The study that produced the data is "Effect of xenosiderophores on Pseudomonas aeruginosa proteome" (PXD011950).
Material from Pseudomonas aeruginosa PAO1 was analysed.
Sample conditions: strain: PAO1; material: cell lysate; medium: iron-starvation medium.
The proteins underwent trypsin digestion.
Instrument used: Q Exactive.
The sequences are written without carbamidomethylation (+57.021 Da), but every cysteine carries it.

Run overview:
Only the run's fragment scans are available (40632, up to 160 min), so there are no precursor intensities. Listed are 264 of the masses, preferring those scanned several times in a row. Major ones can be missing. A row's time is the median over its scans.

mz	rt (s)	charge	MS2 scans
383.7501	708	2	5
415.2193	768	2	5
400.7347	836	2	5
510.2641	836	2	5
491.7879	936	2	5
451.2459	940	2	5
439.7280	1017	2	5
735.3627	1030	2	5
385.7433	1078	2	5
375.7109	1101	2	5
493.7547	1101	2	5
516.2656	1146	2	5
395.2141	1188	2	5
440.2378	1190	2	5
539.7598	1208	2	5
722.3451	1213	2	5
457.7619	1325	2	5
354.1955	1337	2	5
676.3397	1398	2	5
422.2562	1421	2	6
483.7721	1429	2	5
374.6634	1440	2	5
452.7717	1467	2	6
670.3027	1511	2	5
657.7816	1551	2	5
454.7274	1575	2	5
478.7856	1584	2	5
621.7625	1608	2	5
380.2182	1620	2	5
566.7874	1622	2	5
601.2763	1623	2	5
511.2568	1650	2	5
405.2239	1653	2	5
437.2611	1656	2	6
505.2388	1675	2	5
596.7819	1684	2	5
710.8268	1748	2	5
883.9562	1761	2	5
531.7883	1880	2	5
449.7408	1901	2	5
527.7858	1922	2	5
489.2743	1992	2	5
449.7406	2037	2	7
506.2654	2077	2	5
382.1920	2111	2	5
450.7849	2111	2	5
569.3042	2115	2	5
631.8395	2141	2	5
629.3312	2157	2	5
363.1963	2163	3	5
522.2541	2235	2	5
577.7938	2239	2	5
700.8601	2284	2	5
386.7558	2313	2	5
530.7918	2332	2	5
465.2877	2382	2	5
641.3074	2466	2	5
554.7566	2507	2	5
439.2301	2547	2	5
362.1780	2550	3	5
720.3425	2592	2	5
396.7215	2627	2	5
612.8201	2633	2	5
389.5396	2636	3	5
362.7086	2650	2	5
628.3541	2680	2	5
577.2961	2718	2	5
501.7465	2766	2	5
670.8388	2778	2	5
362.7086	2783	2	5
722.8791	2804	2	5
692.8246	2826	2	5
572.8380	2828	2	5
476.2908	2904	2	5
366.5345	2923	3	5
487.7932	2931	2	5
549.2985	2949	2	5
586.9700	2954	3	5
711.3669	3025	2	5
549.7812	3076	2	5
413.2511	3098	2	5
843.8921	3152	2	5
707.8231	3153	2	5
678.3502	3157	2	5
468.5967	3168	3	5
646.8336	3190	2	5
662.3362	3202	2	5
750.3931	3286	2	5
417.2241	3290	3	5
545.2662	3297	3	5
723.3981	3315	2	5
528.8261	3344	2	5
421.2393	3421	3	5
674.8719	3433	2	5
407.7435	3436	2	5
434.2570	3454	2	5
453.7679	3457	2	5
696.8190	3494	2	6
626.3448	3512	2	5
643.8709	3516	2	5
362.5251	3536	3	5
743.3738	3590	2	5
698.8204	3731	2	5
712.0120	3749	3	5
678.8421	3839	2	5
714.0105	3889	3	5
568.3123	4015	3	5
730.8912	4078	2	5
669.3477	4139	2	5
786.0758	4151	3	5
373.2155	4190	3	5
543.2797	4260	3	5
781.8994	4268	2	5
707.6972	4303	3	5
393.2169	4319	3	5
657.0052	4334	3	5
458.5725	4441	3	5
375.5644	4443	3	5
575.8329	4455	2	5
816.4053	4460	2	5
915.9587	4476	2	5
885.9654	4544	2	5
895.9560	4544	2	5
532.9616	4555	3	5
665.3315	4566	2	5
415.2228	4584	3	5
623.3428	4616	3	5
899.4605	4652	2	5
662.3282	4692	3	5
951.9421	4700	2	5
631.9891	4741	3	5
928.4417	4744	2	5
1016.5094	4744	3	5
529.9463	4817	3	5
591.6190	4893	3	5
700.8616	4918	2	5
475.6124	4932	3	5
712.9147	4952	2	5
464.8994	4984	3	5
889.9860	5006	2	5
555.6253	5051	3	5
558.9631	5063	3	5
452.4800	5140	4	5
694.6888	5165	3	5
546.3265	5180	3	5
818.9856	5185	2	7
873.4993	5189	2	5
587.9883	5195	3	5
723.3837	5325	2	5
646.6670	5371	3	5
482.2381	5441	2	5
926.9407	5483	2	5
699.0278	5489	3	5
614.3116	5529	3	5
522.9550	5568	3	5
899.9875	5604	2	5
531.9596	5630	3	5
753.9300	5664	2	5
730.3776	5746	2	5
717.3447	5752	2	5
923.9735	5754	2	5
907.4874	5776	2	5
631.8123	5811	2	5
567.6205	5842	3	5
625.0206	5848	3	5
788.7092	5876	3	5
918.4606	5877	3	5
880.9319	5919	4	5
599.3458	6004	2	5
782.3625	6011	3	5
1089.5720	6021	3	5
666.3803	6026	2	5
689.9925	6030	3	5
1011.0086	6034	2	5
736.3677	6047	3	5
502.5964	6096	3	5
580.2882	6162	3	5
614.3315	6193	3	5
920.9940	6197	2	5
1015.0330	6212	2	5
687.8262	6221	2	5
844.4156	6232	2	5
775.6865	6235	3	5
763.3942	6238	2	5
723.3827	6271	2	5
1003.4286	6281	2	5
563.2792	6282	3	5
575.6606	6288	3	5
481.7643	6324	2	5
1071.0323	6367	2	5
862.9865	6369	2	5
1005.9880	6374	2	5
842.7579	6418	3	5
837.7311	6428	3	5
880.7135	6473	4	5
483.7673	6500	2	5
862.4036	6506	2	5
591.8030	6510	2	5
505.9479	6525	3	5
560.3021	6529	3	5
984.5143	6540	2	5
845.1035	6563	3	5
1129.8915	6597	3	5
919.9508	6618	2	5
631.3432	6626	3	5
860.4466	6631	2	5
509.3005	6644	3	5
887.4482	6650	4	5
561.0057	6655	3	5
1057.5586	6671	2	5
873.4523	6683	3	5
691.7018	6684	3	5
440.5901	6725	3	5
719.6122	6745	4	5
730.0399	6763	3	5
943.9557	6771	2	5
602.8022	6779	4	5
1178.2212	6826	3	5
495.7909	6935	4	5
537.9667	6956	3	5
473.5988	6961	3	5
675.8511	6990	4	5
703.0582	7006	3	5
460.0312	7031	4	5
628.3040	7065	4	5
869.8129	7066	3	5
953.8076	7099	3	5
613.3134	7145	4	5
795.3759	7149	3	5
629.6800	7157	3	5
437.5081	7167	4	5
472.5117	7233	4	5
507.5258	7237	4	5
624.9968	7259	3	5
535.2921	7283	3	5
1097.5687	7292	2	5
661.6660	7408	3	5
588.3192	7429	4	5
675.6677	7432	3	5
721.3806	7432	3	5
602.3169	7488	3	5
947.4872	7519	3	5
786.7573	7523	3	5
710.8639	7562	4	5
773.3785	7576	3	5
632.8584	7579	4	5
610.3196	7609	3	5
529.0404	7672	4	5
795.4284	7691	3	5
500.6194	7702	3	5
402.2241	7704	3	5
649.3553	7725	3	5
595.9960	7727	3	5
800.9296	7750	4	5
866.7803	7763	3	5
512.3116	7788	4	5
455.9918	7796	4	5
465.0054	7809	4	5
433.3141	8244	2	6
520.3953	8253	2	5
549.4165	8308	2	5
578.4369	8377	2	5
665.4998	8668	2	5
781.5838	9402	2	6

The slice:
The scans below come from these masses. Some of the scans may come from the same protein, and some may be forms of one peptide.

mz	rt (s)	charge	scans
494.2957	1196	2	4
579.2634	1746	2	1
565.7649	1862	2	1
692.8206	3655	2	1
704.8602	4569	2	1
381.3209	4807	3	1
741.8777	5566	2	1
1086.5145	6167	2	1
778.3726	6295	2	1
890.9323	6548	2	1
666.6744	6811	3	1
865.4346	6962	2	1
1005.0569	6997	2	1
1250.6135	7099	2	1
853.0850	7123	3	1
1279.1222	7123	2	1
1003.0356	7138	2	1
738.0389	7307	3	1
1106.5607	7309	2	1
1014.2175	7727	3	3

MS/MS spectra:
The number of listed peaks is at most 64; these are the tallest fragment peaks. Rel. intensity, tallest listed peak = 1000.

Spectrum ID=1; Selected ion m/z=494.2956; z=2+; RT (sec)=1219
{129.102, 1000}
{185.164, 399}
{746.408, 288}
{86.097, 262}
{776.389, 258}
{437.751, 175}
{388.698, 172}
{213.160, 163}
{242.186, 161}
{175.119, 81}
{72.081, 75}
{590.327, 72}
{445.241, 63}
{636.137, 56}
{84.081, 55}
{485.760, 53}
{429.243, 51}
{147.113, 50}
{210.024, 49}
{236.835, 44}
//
Match: KLLSPSSQK
Estimated probability: 0.55
Runners-up: n/a
From: Uncharacterized protein (L4V69_20985, A0AAQ3QY80), if the peptide is right
Peak identities: y1-18 at 129.10, y7 at 746.41, immonium L/I at 86.10, b2 at 242.19, immonium K-17 at 84.08, y1 at 147.11

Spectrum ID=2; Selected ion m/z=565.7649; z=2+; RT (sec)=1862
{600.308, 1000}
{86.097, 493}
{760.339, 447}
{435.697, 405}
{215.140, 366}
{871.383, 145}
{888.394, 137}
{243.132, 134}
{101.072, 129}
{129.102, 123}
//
Match: LEQCPAEQR
Estimated probability: 0.90
Runners-up: n/a
From: Phospholipid/glycerol acyltransferase domain-containing protein (PA4636, Q9HVF5)
Peak identities: y5 at 600.31, immonium L/I at 86.10, y6 at 760.34, y7-18^2+ at 435.70, a2 at 215.14, y7-17 at 871.38, y7 at 888.39, b2 at 243.13, immonium Q at 101.07

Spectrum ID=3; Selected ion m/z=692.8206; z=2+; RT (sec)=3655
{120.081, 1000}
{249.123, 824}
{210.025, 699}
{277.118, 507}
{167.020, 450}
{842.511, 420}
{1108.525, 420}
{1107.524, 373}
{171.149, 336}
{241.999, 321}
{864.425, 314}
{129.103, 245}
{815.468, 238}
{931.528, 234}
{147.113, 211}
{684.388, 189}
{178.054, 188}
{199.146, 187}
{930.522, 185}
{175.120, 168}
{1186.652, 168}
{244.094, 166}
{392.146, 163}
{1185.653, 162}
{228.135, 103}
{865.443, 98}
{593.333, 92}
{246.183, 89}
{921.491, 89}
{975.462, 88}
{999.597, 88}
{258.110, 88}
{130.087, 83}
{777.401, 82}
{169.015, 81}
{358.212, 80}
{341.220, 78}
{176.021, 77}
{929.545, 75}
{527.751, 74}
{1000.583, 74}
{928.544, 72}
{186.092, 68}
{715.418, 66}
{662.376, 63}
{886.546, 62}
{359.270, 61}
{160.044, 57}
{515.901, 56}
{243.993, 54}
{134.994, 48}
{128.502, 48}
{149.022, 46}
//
Match: FEDQSDDSTLVK at M+1
Estimated probability: 0.99
Runners-up: n/a
From: RNA helicase (PA3297, Q9HYU6)
Peak identities: immonium F at 120.08, a2 at 249.12, b2 at 277.12, y10 isotope at 1108.53, y10 at 1107.52, y8 at 864.43, y1-18 at 129.10, y1 at 147.11, b3 at 392.15, y2 at 246.18, y9-17 at 975.46, y1-17 at 130.09, y7 at 777.40, y6 at 662.38, y3 at 359.27

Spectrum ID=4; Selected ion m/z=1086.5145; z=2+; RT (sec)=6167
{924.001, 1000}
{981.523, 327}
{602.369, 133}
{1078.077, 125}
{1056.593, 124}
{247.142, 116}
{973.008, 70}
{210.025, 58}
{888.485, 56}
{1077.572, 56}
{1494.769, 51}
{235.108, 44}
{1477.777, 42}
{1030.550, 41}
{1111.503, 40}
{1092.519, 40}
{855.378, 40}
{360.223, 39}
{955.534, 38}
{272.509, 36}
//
Match: FVIKNPNAATTCGCGQSFSI
Estimated probability: 0.90
Runners-up: n/a
From: Iron-sulfur cluster insertion protein ErpA (erpA, Q9I5Q6)
Peak identities: b5 at 602.37, b10 at 1056.59, b2 at 247.14, y8 at 855.38, b3 at 360.22, b9 at 955.53

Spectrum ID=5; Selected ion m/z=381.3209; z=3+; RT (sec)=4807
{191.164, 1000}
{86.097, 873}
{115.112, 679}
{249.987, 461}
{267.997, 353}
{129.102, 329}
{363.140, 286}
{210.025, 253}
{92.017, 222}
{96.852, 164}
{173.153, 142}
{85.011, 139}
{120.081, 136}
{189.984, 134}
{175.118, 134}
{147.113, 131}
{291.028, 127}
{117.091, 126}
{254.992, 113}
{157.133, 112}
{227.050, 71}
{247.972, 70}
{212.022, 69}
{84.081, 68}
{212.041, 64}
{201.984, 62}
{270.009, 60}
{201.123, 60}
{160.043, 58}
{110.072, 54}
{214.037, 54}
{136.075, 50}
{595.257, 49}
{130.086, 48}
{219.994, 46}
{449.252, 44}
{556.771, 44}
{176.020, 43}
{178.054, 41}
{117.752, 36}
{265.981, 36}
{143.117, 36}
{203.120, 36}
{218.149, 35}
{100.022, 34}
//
Match: no peptide assigned

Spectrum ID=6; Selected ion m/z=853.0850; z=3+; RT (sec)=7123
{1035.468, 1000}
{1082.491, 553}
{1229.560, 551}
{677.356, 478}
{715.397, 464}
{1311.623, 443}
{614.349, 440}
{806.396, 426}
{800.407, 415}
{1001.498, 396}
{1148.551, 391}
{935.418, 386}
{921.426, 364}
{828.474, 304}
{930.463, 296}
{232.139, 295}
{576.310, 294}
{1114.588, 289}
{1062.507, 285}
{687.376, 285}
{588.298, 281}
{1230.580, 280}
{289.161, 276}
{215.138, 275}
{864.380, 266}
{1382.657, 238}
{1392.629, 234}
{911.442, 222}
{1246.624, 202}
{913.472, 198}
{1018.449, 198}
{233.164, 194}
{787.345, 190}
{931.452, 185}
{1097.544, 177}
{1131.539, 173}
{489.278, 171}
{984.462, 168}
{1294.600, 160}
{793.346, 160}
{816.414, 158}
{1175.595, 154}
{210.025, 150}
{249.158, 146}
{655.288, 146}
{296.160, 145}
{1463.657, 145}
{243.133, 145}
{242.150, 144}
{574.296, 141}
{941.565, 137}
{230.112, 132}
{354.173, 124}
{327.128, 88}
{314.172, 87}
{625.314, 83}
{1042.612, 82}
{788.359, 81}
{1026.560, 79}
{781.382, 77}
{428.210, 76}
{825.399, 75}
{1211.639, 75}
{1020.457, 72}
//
Match: FLQGQLTCNLAYLNDETSSLGGR
Estimated probability: 0.99
Runners-up: n/a
From: Folate-binding protein (PA0759, Q9I5H0)
Peak identities: y10 at 1035.47, y7 at 677.36, y12 at 1311.62, y8 at 806.40, y11 at 1148.55, y9 at 921.43, y2 at 232.14, y6 at 576.31, b9 at 1062.51, b6 at 687.38, y3 at 289.16, internal LT at 215.14, y13 at 1382.66, b11 at 1246.62, y10-17 at 1018.45, a2 at 233.16, y11-17 at 1131.54, y5 at 489.28, y12-17 at 1294.60, b10 at 1175.60, internal LQ at 242.15, b5 at 574.30

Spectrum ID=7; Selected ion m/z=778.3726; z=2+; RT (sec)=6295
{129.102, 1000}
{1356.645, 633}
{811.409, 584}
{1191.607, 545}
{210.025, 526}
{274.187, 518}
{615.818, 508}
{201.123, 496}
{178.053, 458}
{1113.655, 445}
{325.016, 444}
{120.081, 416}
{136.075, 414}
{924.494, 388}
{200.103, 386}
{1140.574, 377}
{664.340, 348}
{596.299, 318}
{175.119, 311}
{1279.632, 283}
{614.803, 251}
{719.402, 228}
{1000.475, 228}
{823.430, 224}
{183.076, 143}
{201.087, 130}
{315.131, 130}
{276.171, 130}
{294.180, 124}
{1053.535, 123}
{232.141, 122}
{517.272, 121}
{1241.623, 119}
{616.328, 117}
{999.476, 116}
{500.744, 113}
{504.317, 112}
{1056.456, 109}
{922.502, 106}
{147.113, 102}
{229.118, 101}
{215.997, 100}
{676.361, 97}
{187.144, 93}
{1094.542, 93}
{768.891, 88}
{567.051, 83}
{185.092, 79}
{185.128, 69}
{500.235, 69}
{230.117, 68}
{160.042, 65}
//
Match: AQDTSELFFQDVR
Estimated probability: 0.99
Runners-up: n/a
From: Probable acyl-CoA dehydrogenase (PA4435, Q9HVY0)
Peak identities: y11 at 1356.65, y6 at 811.41, y2 at 274.19, immonium F at 120.08, y7 at 924.49, b2 at 200.10, y9 at 1140.57, y5 at 664.34, y1 at 175.12, b2-17 at 183.08, b3 at 315.13, y8 at 1053.54, y4 at 517.27, y10 at 1241.62

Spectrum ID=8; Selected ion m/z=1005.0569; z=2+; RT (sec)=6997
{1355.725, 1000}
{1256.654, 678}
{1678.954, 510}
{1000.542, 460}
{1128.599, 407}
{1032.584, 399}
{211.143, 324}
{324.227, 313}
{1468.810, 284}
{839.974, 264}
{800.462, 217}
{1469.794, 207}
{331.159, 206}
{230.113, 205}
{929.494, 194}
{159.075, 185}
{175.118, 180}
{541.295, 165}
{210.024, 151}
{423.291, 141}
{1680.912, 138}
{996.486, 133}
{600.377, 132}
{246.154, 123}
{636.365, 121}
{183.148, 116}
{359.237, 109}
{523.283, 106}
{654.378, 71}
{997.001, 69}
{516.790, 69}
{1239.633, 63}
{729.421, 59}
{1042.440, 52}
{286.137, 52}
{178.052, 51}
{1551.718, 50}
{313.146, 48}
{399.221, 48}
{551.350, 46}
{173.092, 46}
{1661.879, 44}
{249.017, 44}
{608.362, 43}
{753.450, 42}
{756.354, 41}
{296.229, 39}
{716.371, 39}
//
Match: SAATPLIVQQAEAEQLLAR
Estimated probability: 0.99
Runners-up: n/a
From: NAD(P)H-dependent anabolic L-arginine dehydrogenase DauB (dauB, Q9HXE4)
Peak identities: y12 at 1355.73, y11 at 1256.65, y15 at 1678.95, y9 at 1000.54, y10 at 1128.60, internal PL at 211.14, internal PLI at 324.23, y13 at 1468.81, y15^2+ at 839.97, y7 at 800.46, b4 at 331.16, b3 at 230.11, y8 at 929.49, b2 at 159.08, y1 at 175.12, b6 at 541.30, internal PLIV at 423.29, y5 at 600.38, y2 at 246.15, b7-18 at 636.37, internal PL-28 at 183.15, y3 at 359.24, b6-18 at 523.28, b7 at 654.38, y11-17 at 1239.63, y6 at 729.42, b4-18 at 313.15, internal PLIVQ at 551.35, internal AT at 173.09, b8 at 753.45

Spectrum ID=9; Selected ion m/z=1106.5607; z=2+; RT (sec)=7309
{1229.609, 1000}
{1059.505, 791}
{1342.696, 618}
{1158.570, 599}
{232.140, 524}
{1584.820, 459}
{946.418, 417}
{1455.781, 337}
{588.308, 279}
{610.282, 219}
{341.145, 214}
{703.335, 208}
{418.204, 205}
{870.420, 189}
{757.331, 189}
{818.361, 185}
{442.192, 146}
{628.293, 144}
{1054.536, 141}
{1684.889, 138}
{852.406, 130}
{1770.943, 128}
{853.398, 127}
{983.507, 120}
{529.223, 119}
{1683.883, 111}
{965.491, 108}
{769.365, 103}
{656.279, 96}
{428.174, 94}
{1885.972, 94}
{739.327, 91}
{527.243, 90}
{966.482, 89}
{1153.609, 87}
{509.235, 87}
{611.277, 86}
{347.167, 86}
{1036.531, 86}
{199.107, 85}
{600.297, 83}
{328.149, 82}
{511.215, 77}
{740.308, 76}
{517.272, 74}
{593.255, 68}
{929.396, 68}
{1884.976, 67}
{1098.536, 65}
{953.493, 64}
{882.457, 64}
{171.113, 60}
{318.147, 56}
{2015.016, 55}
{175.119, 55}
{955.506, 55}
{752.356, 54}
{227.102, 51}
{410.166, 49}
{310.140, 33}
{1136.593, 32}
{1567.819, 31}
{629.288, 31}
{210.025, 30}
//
Match: TPENSVELLAVLQDDAVADGR
Estimated probability: 0.99
Runners-up: n/a
From: Folate-binding protein (PA0759, Q9I5H0)
Peak identities: y12 at 1229.61, y10 at 1059.51, y13 at 1342.70, y11 at 1158.57, y2 at 232.14, y15 at 1584.82, y9 at 946.42, y14 at 1455.78, y6 at 588.31, b6-18 at 610.28, internal PEN at 341.15, y7 at 703.34, y4 at 418.20, b8 at 870.42, b7 at 757.33, y8 at 818.36, b4 at 442.19, b6 at 628.29, b10 at 1054.54, y16 isotope at 1684.89, b8-18 at 852.41, b8-17 at 853.40, b9 at 983.51, b5 at 529.22, y16 at 1683.88, b9-18 at 965.49, internal PENS at 428.17, y18 isotope at 1885.97, b7-18 at 739.33, internal PENSV at 527.24, b9-17 at 966.48, b11 at 1153.61, y3 at 347.17, b10-18 at 1036.53, b2 at 199.11, a6 at 600.30, b3 at 328.15, b5-18 at 511.22, b7-17 at 740.31, y5 at 517.27, y9-17 at 929.40, y18 at 1884.98, a2 at 171.11, y1 at 175.12, a9 at 955.51, internal PE at 227.10, b3-18 at 310.14

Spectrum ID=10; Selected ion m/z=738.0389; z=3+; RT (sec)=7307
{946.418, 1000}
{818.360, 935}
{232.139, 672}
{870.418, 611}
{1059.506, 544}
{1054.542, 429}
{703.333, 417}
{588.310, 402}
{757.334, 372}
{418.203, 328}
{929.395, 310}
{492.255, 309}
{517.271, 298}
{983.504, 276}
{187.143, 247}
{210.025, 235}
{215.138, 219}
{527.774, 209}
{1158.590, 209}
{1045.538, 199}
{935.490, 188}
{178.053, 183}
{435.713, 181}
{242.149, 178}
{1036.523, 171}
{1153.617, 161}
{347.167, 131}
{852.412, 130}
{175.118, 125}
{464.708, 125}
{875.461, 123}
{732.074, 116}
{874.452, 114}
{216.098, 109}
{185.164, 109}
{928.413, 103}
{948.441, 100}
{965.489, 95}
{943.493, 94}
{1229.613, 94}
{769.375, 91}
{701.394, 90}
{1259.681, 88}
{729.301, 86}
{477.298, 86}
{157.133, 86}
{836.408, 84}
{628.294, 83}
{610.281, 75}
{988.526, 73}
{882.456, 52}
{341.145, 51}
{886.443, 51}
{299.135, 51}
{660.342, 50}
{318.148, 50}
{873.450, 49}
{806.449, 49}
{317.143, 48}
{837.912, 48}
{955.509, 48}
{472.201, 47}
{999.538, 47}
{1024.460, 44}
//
Same neutral mass as scan 9, in a different charge state and at about the same time. The peaks in common include scan 9's y4, y5, y6, y7, y8, y9, y10 and y12.
Match: TPENSVELLAVLQDDAVADGR
Estimated probability: 0.98
Runners-up: n/a
From: Folate-binding protein (PA0759, Q9I5H0)
Peak identities: y9 at 946.42, y8 at 818.36, y2 at 232.14, b8 at 870.42, y10 at 1059.51, b10 at 1054.54, y7 at 703.33, y6 at 588.31, b7 at 757.33, y4 at 418.20, y9-17 at 929.40, y5 at 517.27, b9 at 983.50, internal LQ at 242.15, b10-18 at 1036.52, b11 at 1153.62, y3 at 347.17, b8-18 at 852.41, y1 at 175.12, y9-18^2+ at 464.71, y9-18 at 928.41, b9-18 at 965.49, y12 at 1229.61, b6 at 628.29, b6-18 at 610.28, internal PEN at 341.15, a9 at 955.51, internal LQDD at 472.20

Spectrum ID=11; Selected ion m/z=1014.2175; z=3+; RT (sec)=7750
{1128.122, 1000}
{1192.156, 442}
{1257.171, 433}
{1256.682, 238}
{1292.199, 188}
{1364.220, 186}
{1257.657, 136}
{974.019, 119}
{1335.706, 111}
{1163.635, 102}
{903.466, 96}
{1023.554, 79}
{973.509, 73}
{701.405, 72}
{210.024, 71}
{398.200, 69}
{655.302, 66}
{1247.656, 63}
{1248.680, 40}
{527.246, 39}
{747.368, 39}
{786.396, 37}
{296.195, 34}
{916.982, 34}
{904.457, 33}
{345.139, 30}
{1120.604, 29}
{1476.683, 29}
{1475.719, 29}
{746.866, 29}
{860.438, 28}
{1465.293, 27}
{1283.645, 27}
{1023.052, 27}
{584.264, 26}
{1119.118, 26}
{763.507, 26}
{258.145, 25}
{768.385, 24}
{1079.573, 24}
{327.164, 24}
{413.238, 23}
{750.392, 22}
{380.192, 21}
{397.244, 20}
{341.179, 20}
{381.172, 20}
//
Match: ISLGSAEGAPLVLLNLPYTLDSDREIQR
Estimated probability: 0.99
Runners-up: n/a
From: Folate-binding protein (PA0759, Q9I5H0)
Peak identities: y19^2+ at 1128.12, y21^2+ at 1192.16, y22^2+ at 1256.68, y23^2+ at 1292.20, y25^2+ at 1364.22, y16^2+ isotope at 974.02, y24^2+ at 1335.71, y20^2+ at 1163.64, y7 at 903.47, y16^2+ at 973.51, y5 at 701.41, y22-18^2+ at 1247.66, b24^2+ at 1248.68, y12^2+ isotope at 747.37, b9 at 786.40, b3-18 at 296.20, y15^2+ at 916.98, internal GSAE at 345.14, y12-17 at 1475.72, y12^2+ at 746.87, y14^2+ at 860.44, y17^2+ at 1023.05, y19-18^2+ at 1119.12, internal SLG at 258.15, b9-18 at 768.39

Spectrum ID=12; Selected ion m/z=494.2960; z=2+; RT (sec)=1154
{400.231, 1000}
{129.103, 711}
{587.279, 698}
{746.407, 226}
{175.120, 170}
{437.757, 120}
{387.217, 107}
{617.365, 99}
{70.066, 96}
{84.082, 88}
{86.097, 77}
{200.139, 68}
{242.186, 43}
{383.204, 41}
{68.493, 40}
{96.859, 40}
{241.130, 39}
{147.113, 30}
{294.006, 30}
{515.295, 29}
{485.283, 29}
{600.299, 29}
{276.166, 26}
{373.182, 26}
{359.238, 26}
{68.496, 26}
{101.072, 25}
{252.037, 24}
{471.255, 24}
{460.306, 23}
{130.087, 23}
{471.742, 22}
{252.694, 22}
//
Match: LKEAAEKAK
Estimated probability: 0.85
Runners-up: n/a
Peak identities: y1-18 at 129.10, y7 at 746.41, y8^2+ at 437.76, y6 at 617.37, immonium K-17 at 84.08, immonium L/I at 86.10, y2-18 at 200.14, b2 at 242.19, y1 at 147.11, y1-17 at 130.09

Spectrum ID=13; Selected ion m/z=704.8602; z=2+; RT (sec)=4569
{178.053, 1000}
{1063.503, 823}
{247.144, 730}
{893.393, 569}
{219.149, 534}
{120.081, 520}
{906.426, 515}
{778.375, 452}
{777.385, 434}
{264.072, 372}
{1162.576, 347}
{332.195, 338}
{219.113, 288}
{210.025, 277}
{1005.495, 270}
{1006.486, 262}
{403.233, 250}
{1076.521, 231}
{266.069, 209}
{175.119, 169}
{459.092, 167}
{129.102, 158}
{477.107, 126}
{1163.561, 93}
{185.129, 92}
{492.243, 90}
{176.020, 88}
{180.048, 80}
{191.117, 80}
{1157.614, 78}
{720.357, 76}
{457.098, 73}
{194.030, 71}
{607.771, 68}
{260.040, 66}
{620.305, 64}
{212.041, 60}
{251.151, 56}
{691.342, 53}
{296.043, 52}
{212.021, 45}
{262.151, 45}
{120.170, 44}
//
Match: VFVGLDSAQTESR
Estimated probability: 0.99
Runners-up: n/a
From: Periplasmic beta-glucosidase (bglX, Q9I311)
Peak identities: y10 at 1063.50, b2 at 247.14, y8 at 893.39, a2 at 219.15, immonium F at 120.08, y7 at 778.38, y11 at 1162.58, y9 at 1006.49, b4 at 403.23, y1 at 175.12, y4 at 492.24, y5 at 620.31, y6 at 691.34, y2 at 262.15

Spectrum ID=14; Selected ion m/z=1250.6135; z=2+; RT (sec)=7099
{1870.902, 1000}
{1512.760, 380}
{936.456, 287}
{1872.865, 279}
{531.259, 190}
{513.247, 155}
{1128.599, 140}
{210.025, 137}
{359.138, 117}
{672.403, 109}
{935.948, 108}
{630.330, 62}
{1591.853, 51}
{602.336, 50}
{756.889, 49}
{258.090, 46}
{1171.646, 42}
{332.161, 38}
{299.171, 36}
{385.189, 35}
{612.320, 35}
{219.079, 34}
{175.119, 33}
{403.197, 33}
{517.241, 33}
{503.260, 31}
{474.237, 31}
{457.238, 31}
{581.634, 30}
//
Match: SMIAAGVPCTPGTEGNVADLAEALR
Estimated probability: 0.90
Runners-up: n/a
From: Biotin carboxylase (PA5436, Q9HTD0)
Peak identities: y18 at 1870.90, y15 at 1512.76, b6 at 531.26, b6-18 at 513.25, y11 at 1128.60, internal PCT at 359.14, y6 at 672.40, y18^2+ at 935.95, b7 at 630.33, a7 at 602.34, y15^2+ at 756.89, internal PC at 258.09, b3 at 332.16, internal AAGV at 299.17, b4-18 at 385.19, b7-18 at 612.32, b2 at 219.08, y1 at 175.12, b4 at 403.20, a6 at 503.26, b5 at 474.24

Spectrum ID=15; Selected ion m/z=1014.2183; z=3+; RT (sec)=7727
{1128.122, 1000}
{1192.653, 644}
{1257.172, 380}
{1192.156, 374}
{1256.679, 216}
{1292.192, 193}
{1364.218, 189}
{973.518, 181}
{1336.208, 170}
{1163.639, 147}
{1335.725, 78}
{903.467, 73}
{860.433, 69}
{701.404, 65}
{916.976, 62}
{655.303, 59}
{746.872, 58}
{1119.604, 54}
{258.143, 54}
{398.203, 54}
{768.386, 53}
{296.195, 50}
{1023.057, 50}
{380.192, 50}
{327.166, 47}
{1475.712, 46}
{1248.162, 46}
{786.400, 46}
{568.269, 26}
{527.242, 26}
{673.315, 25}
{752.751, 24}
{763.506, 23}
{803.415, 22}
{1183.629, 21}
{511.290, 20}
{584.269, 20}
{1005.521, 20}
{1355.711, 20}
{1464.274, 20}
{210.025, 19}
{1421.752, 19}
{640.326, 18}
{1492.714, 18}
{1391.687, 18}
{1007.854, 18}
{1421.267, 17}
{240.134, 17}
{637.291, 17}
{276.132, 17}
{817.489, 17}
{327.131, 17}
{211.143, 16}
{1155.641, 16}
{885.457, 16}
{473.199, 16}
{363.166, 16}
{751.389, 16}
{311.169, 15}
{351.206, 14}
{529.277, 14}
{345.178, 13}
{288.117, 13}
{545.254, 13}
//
The same precursor as scan 11 and at about the same time. Shared peaks include that scan's y16^2+, y17^2+, y19^2+, y20^2+, y21^2+, y22^2+, y23^2+ and y25^2+.
Match: ISLGSAEGAPLVLLNLPYTLDSDREIQR
Estimated probability: 0.99
Runners-up: n/a
From: Folate-binding protein (PA0759, Q9I5H0)
Peak identities: y19^2+ at 1128.12, y21^2+ isotope at 1192.65, y22^2+ isotope at 1257.17, y21^2+ at 1192.16, y22^2+ at 1256.68, y23^2+ at 1292.19, y25^2+ at 1364.22, y16^2+ at 973.52, y20^2+ at 1163.64, y7 at 903.47, y14^2+ at 860.43, y5 at 701.40, y15^2+ at 916.98, y12^2+ at 746.87, y19-17^2+ at 1119.60, internal SLG at 258.14, b9-18 at 768.39, b3-18 at 296.20, y17^2+ at 1023.06, y12-17 at 1475.71, y22-17^2+ at 1248.16, b9 at 786.40, y13^2+ at 803.42, y21-17^2+ at 1183.63, b6-18 at 511.29, y25-17^2+ at 1355.71, y27^2+ at 1464.27, b7-18 at 640.33, internal SLG-18 at 240.13, internal PL at 211.14, y7-18 at 885.46, y5^2+ at 351.21, internal SLGS at 345.18, internal SAE at 288.12

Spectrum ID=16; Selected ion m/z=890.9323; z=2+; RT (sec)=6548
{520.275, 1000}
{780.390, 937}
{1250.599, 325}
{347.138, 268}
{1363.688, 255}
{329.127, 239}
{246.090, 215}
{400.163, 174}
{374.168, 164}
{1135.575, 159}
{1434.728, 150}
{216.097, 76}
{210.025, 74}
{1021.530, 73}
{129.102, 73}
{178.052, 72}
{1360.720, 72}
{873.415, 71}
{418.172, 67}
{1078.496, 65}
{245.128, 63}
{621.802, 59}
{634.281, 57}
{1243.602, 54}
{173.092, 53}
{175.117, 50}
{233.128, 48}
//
Match: MNTALDNLQPYPFEK
Estimated probability: 0.99
Runners-up: n/a
From: Probable aminotransferase (PA3659, Q9HXY0)
Peak identities: y4 at 520.28, y6 at 780.39, y10 at 1250.60, b3 at 347.14, y11 at 1363.69, b3-18 at 329.13, b2 at 246.09, b4-18 at 400.16, internal PFE at 374.17, y9 at 1135.58, y12 at 1434.73, internal NT at 216.10, y8 at 1021.53, y1-18 at 129.10, b8 at 873.42, b4 at 418.17, internal PF at 245.13, internal PYPFE at 634.28, internal TA at 173.09

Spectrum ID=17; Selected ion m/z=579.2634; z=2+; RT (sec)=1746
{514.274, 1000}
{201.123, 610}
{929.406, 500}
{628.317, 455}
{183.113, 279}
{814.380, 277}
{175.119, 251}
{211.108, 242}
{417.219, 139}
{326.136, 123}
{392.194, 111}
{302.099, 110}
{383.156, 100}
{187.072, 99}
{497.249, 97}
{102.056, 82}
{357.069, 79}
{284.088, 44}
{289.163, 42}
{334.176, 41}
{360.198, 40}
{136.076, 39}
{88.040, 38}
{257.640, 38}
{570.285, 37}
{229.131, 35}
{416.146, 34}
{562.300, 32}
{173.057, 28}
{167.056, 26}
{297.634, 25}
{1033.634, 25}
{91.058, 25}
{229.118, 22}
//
Match: EVDGENPGANR
Estimated probability: 0.99
Runners-up: n/a
From: Probable aminotransferase (PA3659, Q9HXY0)
Peak identities: y5 at 514.27, a2 at 201.12, y9 at 929.41, y6 at 628.32, y8 at 814.38, y1 at 175.12, b2-18 at 211.11, y4 at 417.22, b3-18 at 326.14, internal DGE at 302.10, b4-18 at 383.16, internal GE at 187.07, y5-17 at 497.25, a1 at 102.06, internal DGE-18 at 284.09, y2 at 289.16, y3 at 360.20, immonium D at 88.04, y5^2+ at 257.64, internal DG at 173.06, b2 at 229.12

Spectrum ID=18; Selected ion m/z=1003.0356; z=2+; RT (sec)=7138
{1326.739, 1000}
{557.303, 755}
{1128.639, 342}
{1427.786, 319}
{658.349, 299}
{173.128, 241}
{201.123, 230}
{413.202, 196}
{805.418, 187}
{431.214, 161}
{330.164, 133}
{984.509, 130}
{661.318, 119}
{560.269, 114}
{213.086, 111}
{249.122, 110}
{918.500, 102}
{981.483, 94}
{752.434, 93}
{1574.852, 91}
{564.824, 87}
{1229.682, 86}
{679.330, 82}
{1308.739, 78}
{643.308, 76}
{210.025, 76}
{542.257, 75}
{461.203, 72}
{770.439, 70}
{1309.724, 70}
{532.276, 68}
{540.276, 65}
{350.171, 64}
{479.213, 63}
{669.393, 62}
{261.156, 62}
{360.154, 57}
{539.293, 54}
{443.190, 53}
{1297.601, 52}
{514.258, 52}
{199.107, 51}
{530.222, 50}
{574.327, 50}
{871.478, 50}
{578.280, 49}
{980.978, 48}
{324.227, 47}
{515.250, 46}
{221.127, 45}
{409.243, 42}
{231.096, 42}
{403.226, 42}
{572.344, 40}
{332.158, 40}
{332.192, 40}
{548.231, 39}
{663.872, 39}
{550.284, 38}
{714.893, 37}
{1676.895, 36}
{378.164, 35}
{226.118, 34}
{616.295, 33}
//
Match: SIETFTPTPLLFTPGAANK
Estimated probability: 0.99
Runners-up: n/a
From: Iron-sulfur cluster insertion protein ErpA (erpA, Q9I5Q6)
Peak identities: y13 at 1326.74, y6 at 557.30, y11 at 1128.64, y14 at 1427.79, y7 at 658.35, a2 at 173.13, b2 at 201.12, b4-18 at 413.20, y8 at 805.42, b4 at 431.21, b3 at 330.16, b6-18 at 661.32, b5-18 at 560.27, internal ET-18 at 213.09, internal TF at 249.12, y9 at 918.50, y15 at 1574.85, y11^2+ at 564.82, y12 at 1229.68, b6 at 679.33, y13-18 at 1308.74, y6-17 at 540.28, internal TFT at 350.17, internal ETFT at 479.21, internal PTPLLF at 669.39, y2 at 261.16, internal ETF-18 at 360.15, internal TP at 199.11, b5 at 578.28, internal PLL at 324.23, internal TF-28 at 221.13, internal PTPL at 409.24, internal ET at 231.10, y4 at 403.23, internal PLLFT at 572.34, internal TFT-18 at 332.16, y3 at 332.19, y13^2+ at 663.87, a5 at 550.28, internal ETF at 378.16, internal PGA at 226.12

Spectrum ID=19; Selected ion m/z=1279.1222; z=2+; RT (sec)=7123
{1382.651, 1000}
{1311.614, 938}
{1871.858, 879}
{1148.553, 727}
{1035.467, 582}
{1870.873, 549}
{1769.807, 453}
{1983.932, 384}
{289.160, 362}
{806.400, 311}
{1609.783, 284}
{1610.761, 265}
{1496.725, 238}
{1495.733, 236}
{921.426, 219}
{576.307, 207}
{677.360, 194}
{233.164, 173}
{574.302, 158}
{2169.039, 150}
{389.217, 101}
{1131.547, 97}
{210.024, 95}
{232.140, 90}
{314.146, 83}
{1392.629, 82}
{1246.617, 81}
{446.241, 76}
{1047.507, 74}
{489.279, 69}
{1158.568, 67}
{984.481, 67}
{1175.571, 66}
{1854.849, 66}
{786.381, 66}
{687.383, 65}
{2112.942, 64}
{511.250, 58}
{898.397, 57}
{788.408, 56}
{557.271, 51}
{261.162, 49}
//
Same neutral mass as scan 6, at another charge and at about the same time. The peaks in common include scan 6's y6, y7, y8, y9, y10, y11, y12 and y13.
Match: FLQGQLTCNLAYLNDETSSLGGR
Estimated probability: 0.99
Runners-up: n/a
From: Folate-binding protein (PA0759, Q9I5H0)
Peak identities: y13 at 1382.65, y12 at 1311.61, y11 at 1148.55, y10 at 1035.47, y17 at 1870.87, y16 at 1769.81, y18 at 1983.93, y3 at 289.16, y8 at 806.40, y15 at 1609.78, y14 isotope at 1496.73, y14 at 1495.73, y9 at 921.43, y6 at 576.31, y7 at 677.36, a2 at 233.16, b5 at 574.30, y20 at 2169.04, b3 at 389.22, y2 at 232.14, internal QGQ at 314.15, b11 at 1246.62, b4 at 446.24, y19-18^2+ at 1047.51, y5 at 489.28, b10-17 at 1158.57, b10 at 1175.57, b6 at 687.38, b5-17 at 557.27, b2 at 261.16

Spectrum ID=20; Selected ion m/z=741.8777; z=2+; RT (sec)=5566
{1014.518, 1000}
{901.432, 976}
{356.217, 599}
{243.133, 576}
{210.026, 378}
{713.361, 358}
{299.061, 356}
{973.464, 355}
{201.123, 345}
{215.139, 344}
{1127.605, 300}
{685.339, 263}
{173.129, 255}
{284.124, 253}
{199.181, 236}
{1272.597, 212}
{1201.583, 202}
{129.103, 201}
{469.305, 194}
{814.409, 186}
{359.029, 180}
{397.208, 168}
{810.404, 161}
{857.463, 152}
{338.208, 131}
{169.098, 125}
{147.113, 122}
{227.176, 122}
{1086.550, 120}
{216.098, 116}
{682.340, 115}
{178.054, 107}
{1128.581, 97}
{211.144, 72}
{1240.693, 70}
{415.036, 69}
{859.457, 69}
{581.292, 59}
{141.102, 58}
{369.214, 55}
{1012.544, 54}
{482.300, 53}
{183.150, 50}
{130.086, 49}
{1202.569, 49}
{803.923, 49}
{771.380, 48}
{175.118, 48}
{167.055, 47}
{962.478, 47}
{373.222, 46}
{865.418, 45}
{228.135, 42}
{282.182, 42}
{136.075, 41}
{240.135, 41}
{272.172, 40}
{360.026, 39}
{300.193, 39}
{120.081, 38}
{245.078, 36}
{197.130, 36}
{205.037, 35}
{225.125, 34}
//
Match: LPADIYQTASFEK
Estimated probability: 0.99
Runners-up: n/a
From: RNA helicase (PA3297, Q9HYU6)
Peak identities: y8 at 973.46, y12^2+ at 685.34, y11 at 1272.60, y10 at 1201.58, y1-18 at 129.10, b4 at 397.21, y7 at 810.40, y1 at 147.11, y9 at 1086.55, y6 at 682.34, b2 at 211.14, y5 at 581.29, a4 at 369.21, a2 at 183.15, y1-17 at 130.09, b3 at 282.18, immonium Y at 136.08, immonium F at 120.08
Likely also present: EILIISTPQDTPR, charge 2, m/z 741.91; its peaks: y1 at 175.12, b2 at 243.13, y2 at 272.17, b3 at 356.22, y3 at 373.22, b4 at 469.31, y6 at 713.36, y7 at 814.41, y9 at 1014.52, y10 at 1127.61, y11 at 1240.69

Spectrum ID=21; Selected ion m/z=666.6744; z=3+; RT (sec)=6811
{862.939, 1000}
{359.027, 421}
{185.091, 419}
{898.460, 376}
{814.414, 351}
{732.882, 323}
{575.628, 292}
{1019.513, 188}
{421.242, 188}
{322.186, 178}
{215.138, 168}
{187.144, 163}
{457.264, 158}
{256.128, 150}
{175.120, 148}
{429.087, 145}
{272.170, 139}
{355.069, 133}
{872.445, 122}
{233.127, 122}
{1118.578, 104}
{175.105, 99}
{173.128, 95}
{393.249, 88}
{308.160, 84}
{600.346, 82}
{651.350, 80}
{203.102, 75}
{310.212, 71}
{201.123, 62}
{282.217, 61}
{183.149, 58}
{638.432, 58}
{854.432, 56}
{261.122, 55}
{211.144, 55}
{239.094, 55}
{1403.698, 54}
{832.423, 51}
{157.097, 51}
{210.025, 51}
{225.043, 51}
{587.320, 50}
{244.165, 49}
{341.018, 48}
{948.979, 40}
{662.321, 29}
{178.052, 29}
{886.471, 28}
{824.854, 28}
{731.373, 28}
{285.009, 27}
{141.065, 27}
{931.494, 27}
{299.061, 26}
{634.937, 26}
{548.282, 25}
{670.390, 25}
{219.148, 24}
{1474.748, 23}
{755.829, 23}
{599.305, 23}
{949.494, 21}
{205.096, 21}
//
Match: TTAPYYQEILRNPEFR
Estimated probability: 0.99
Runners-up: n/a
From: Biotin carboxylase (PA5436, Q9HTD0)
Peak identities: y13^2+ at 862.94, b2-18 at 185.09, y14^2+ at 898.46, y12^2+ at 814.41, y11^2+ at 732.88, y13^3+ at 575.63, y2 at 322.19, b3-18 at 256.13, y1 at 175.12, internal PY-28 at 233.13, a2 at 175.11, y10^2+ at 651.35, b2 at 203.10, y13-17^2+ at 854.43, internal PY at 261.12, y9^2+ at 587.32, y15^2+ at 948.98, y5 at 662.32, y4 at 548.28, y14^3+ at 599.31

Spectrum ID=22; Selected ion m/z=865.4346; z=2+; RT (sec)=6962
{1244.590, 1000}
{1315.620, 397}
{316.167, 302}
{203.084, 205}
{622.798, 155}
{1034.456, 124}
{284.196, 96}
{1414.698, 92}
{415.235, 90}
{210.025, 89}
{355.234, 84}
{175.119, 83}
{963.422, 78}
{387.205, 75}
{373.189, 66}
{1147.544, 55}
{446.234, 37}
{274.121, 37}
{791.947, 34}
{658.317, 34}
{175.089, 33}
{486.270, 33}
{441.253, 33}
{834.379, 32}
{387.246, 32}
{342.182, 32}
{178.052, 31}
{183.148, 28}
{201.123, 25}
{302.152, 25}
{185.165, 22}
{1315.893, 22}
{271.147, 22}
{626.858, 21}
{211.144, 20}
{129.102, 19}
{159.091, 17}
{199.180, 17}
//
Match: MALVAPLAECVEAAER
Estimated probability: 0.99
Runners-up: n/a
From: Probable aminotransferase (PA3659, Q9HXY0)
Peak identities: y11 at 1244.59, y12 at 1315.62, b3 at 316.17, b2 at 203.08, y11^2+ at 622.80, y9 at 1034.46, internal ALV at 284.20, y13 at 1414.70, b4 at 415.24, internal ALVA at 355.23, y1 at 175.12, y8 at 963.42, y10 at 1147.54, y4 at 446.23, y12^2+ at 658.32, a2 at 175.09, b5 at 486.27, y7 at 834.38, internal PL-28 at 183.15, internal PL at 211.14

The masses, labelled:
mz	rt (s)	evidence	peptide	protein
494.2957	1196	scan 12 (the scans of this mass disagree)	LKEAAEKAK	-
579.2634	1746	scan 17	EVDGENPGANR	Probable aminotransferase (Q9HXY0)
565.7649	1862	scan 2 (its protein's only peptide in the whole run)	LEQCPAEQR	Phospholipid/glycerol acyltransferase domain-containing protein (Q9HVF5) (rests on one peptide)
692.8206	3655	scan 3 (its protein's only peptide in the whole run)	FEDQSDDSTLVK at M+1	RNA helicase (Q9HYU6) (rests on one peptide)
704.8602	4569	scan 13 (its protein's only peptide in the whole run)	VFVGLDSAQTESR	bglX (rests on one peptide)
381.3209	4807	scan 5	unknown	-
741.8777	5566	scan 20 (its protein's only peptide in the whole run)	LPADIYQTASFEK	RNA helicase (Q9HYU6) (rests on one peptide)
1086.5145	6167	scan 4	FVIKNPNAATTCGCGQSFSI	erpA
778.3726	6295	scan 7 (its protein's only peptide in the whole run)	AQDTSELFFQDVR	Probable acyl-CoA dehydrogenase (Q9HVY0) (rests on one peptide)
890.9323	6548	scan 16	MNTALDNLQPYPFEK	Probable aminotransferase (Q9HXY0)
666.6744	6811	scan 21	TTAPYYQEILRNPEFR	Biotin carboxylase (Q9HTD0)
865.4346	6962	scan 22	MALVAPLAECVEAAER	Probable aminotransferase (Q9HXY0)
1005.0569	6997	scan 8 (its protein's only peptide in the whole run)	SAATPLIVQQAEAEQLLAR	dauB (rests on one peptide)
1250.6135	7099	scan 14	SMIAAGVPCTPGTEGNVADLAEALR	Biotin carboxylase (Q9HTD0)
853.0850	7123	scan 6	FLQGQLTCNLAYLNDETSSLGGR	Folate-binding protein (Q9I5H0)
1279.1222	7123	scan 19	FLQGQLTCNLAYLNDETSSLGGR	Folate-binding protein (Q9I5H0)
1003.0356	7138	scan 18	SIETFTPTPLLFTPGAANK	erpA
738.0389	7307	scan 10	TPENSVELLAVLQDDAVADGR	Folate-binding protein (Q9I5H0)
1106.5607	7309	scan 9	TPENSVELLAVLQDDAVADGR	Folate-binding protein (Q9I5H0)
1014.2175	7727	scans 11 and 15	ISLGSAEGAPLVLLNLPYTLDSDREIQR	Folate-binding protein (Q9I5H0)

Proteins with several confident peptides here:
- Scans 3 and 20: 2 peptides of RNA helicase (PA3297, Q9HYU6). These scans cover residues 155-166 and 827-839 of its 1326 residues.
- Scans 4 and 18: 2 peptides of Iron-sulfur cluster insertion protein ErpA (erpA, Q9I5Q6). These scans cover residues 2-20 and 97-116 of its 116 residues.
- Scans 6, 9, 10, 11, 15 and 19: 3 peptides of Folate-binding protein (PA0759, Q9I5H0). These scans cover residues 26-48 and 266-314 of its 314 residues.
- Scans 14 and 21: 2 peptides of Biotin carboxylase (PA5436, Q9HTD0). These scans cover residues 121-145 and 415-430 of its 471 residues.
- Scans 16, 17 and 22: 3 peptides of Probable aminotransferase (PA3659, Q9HXY0). These scans cover residues 1-15, 366-376 and 379-394 of its 402 residues.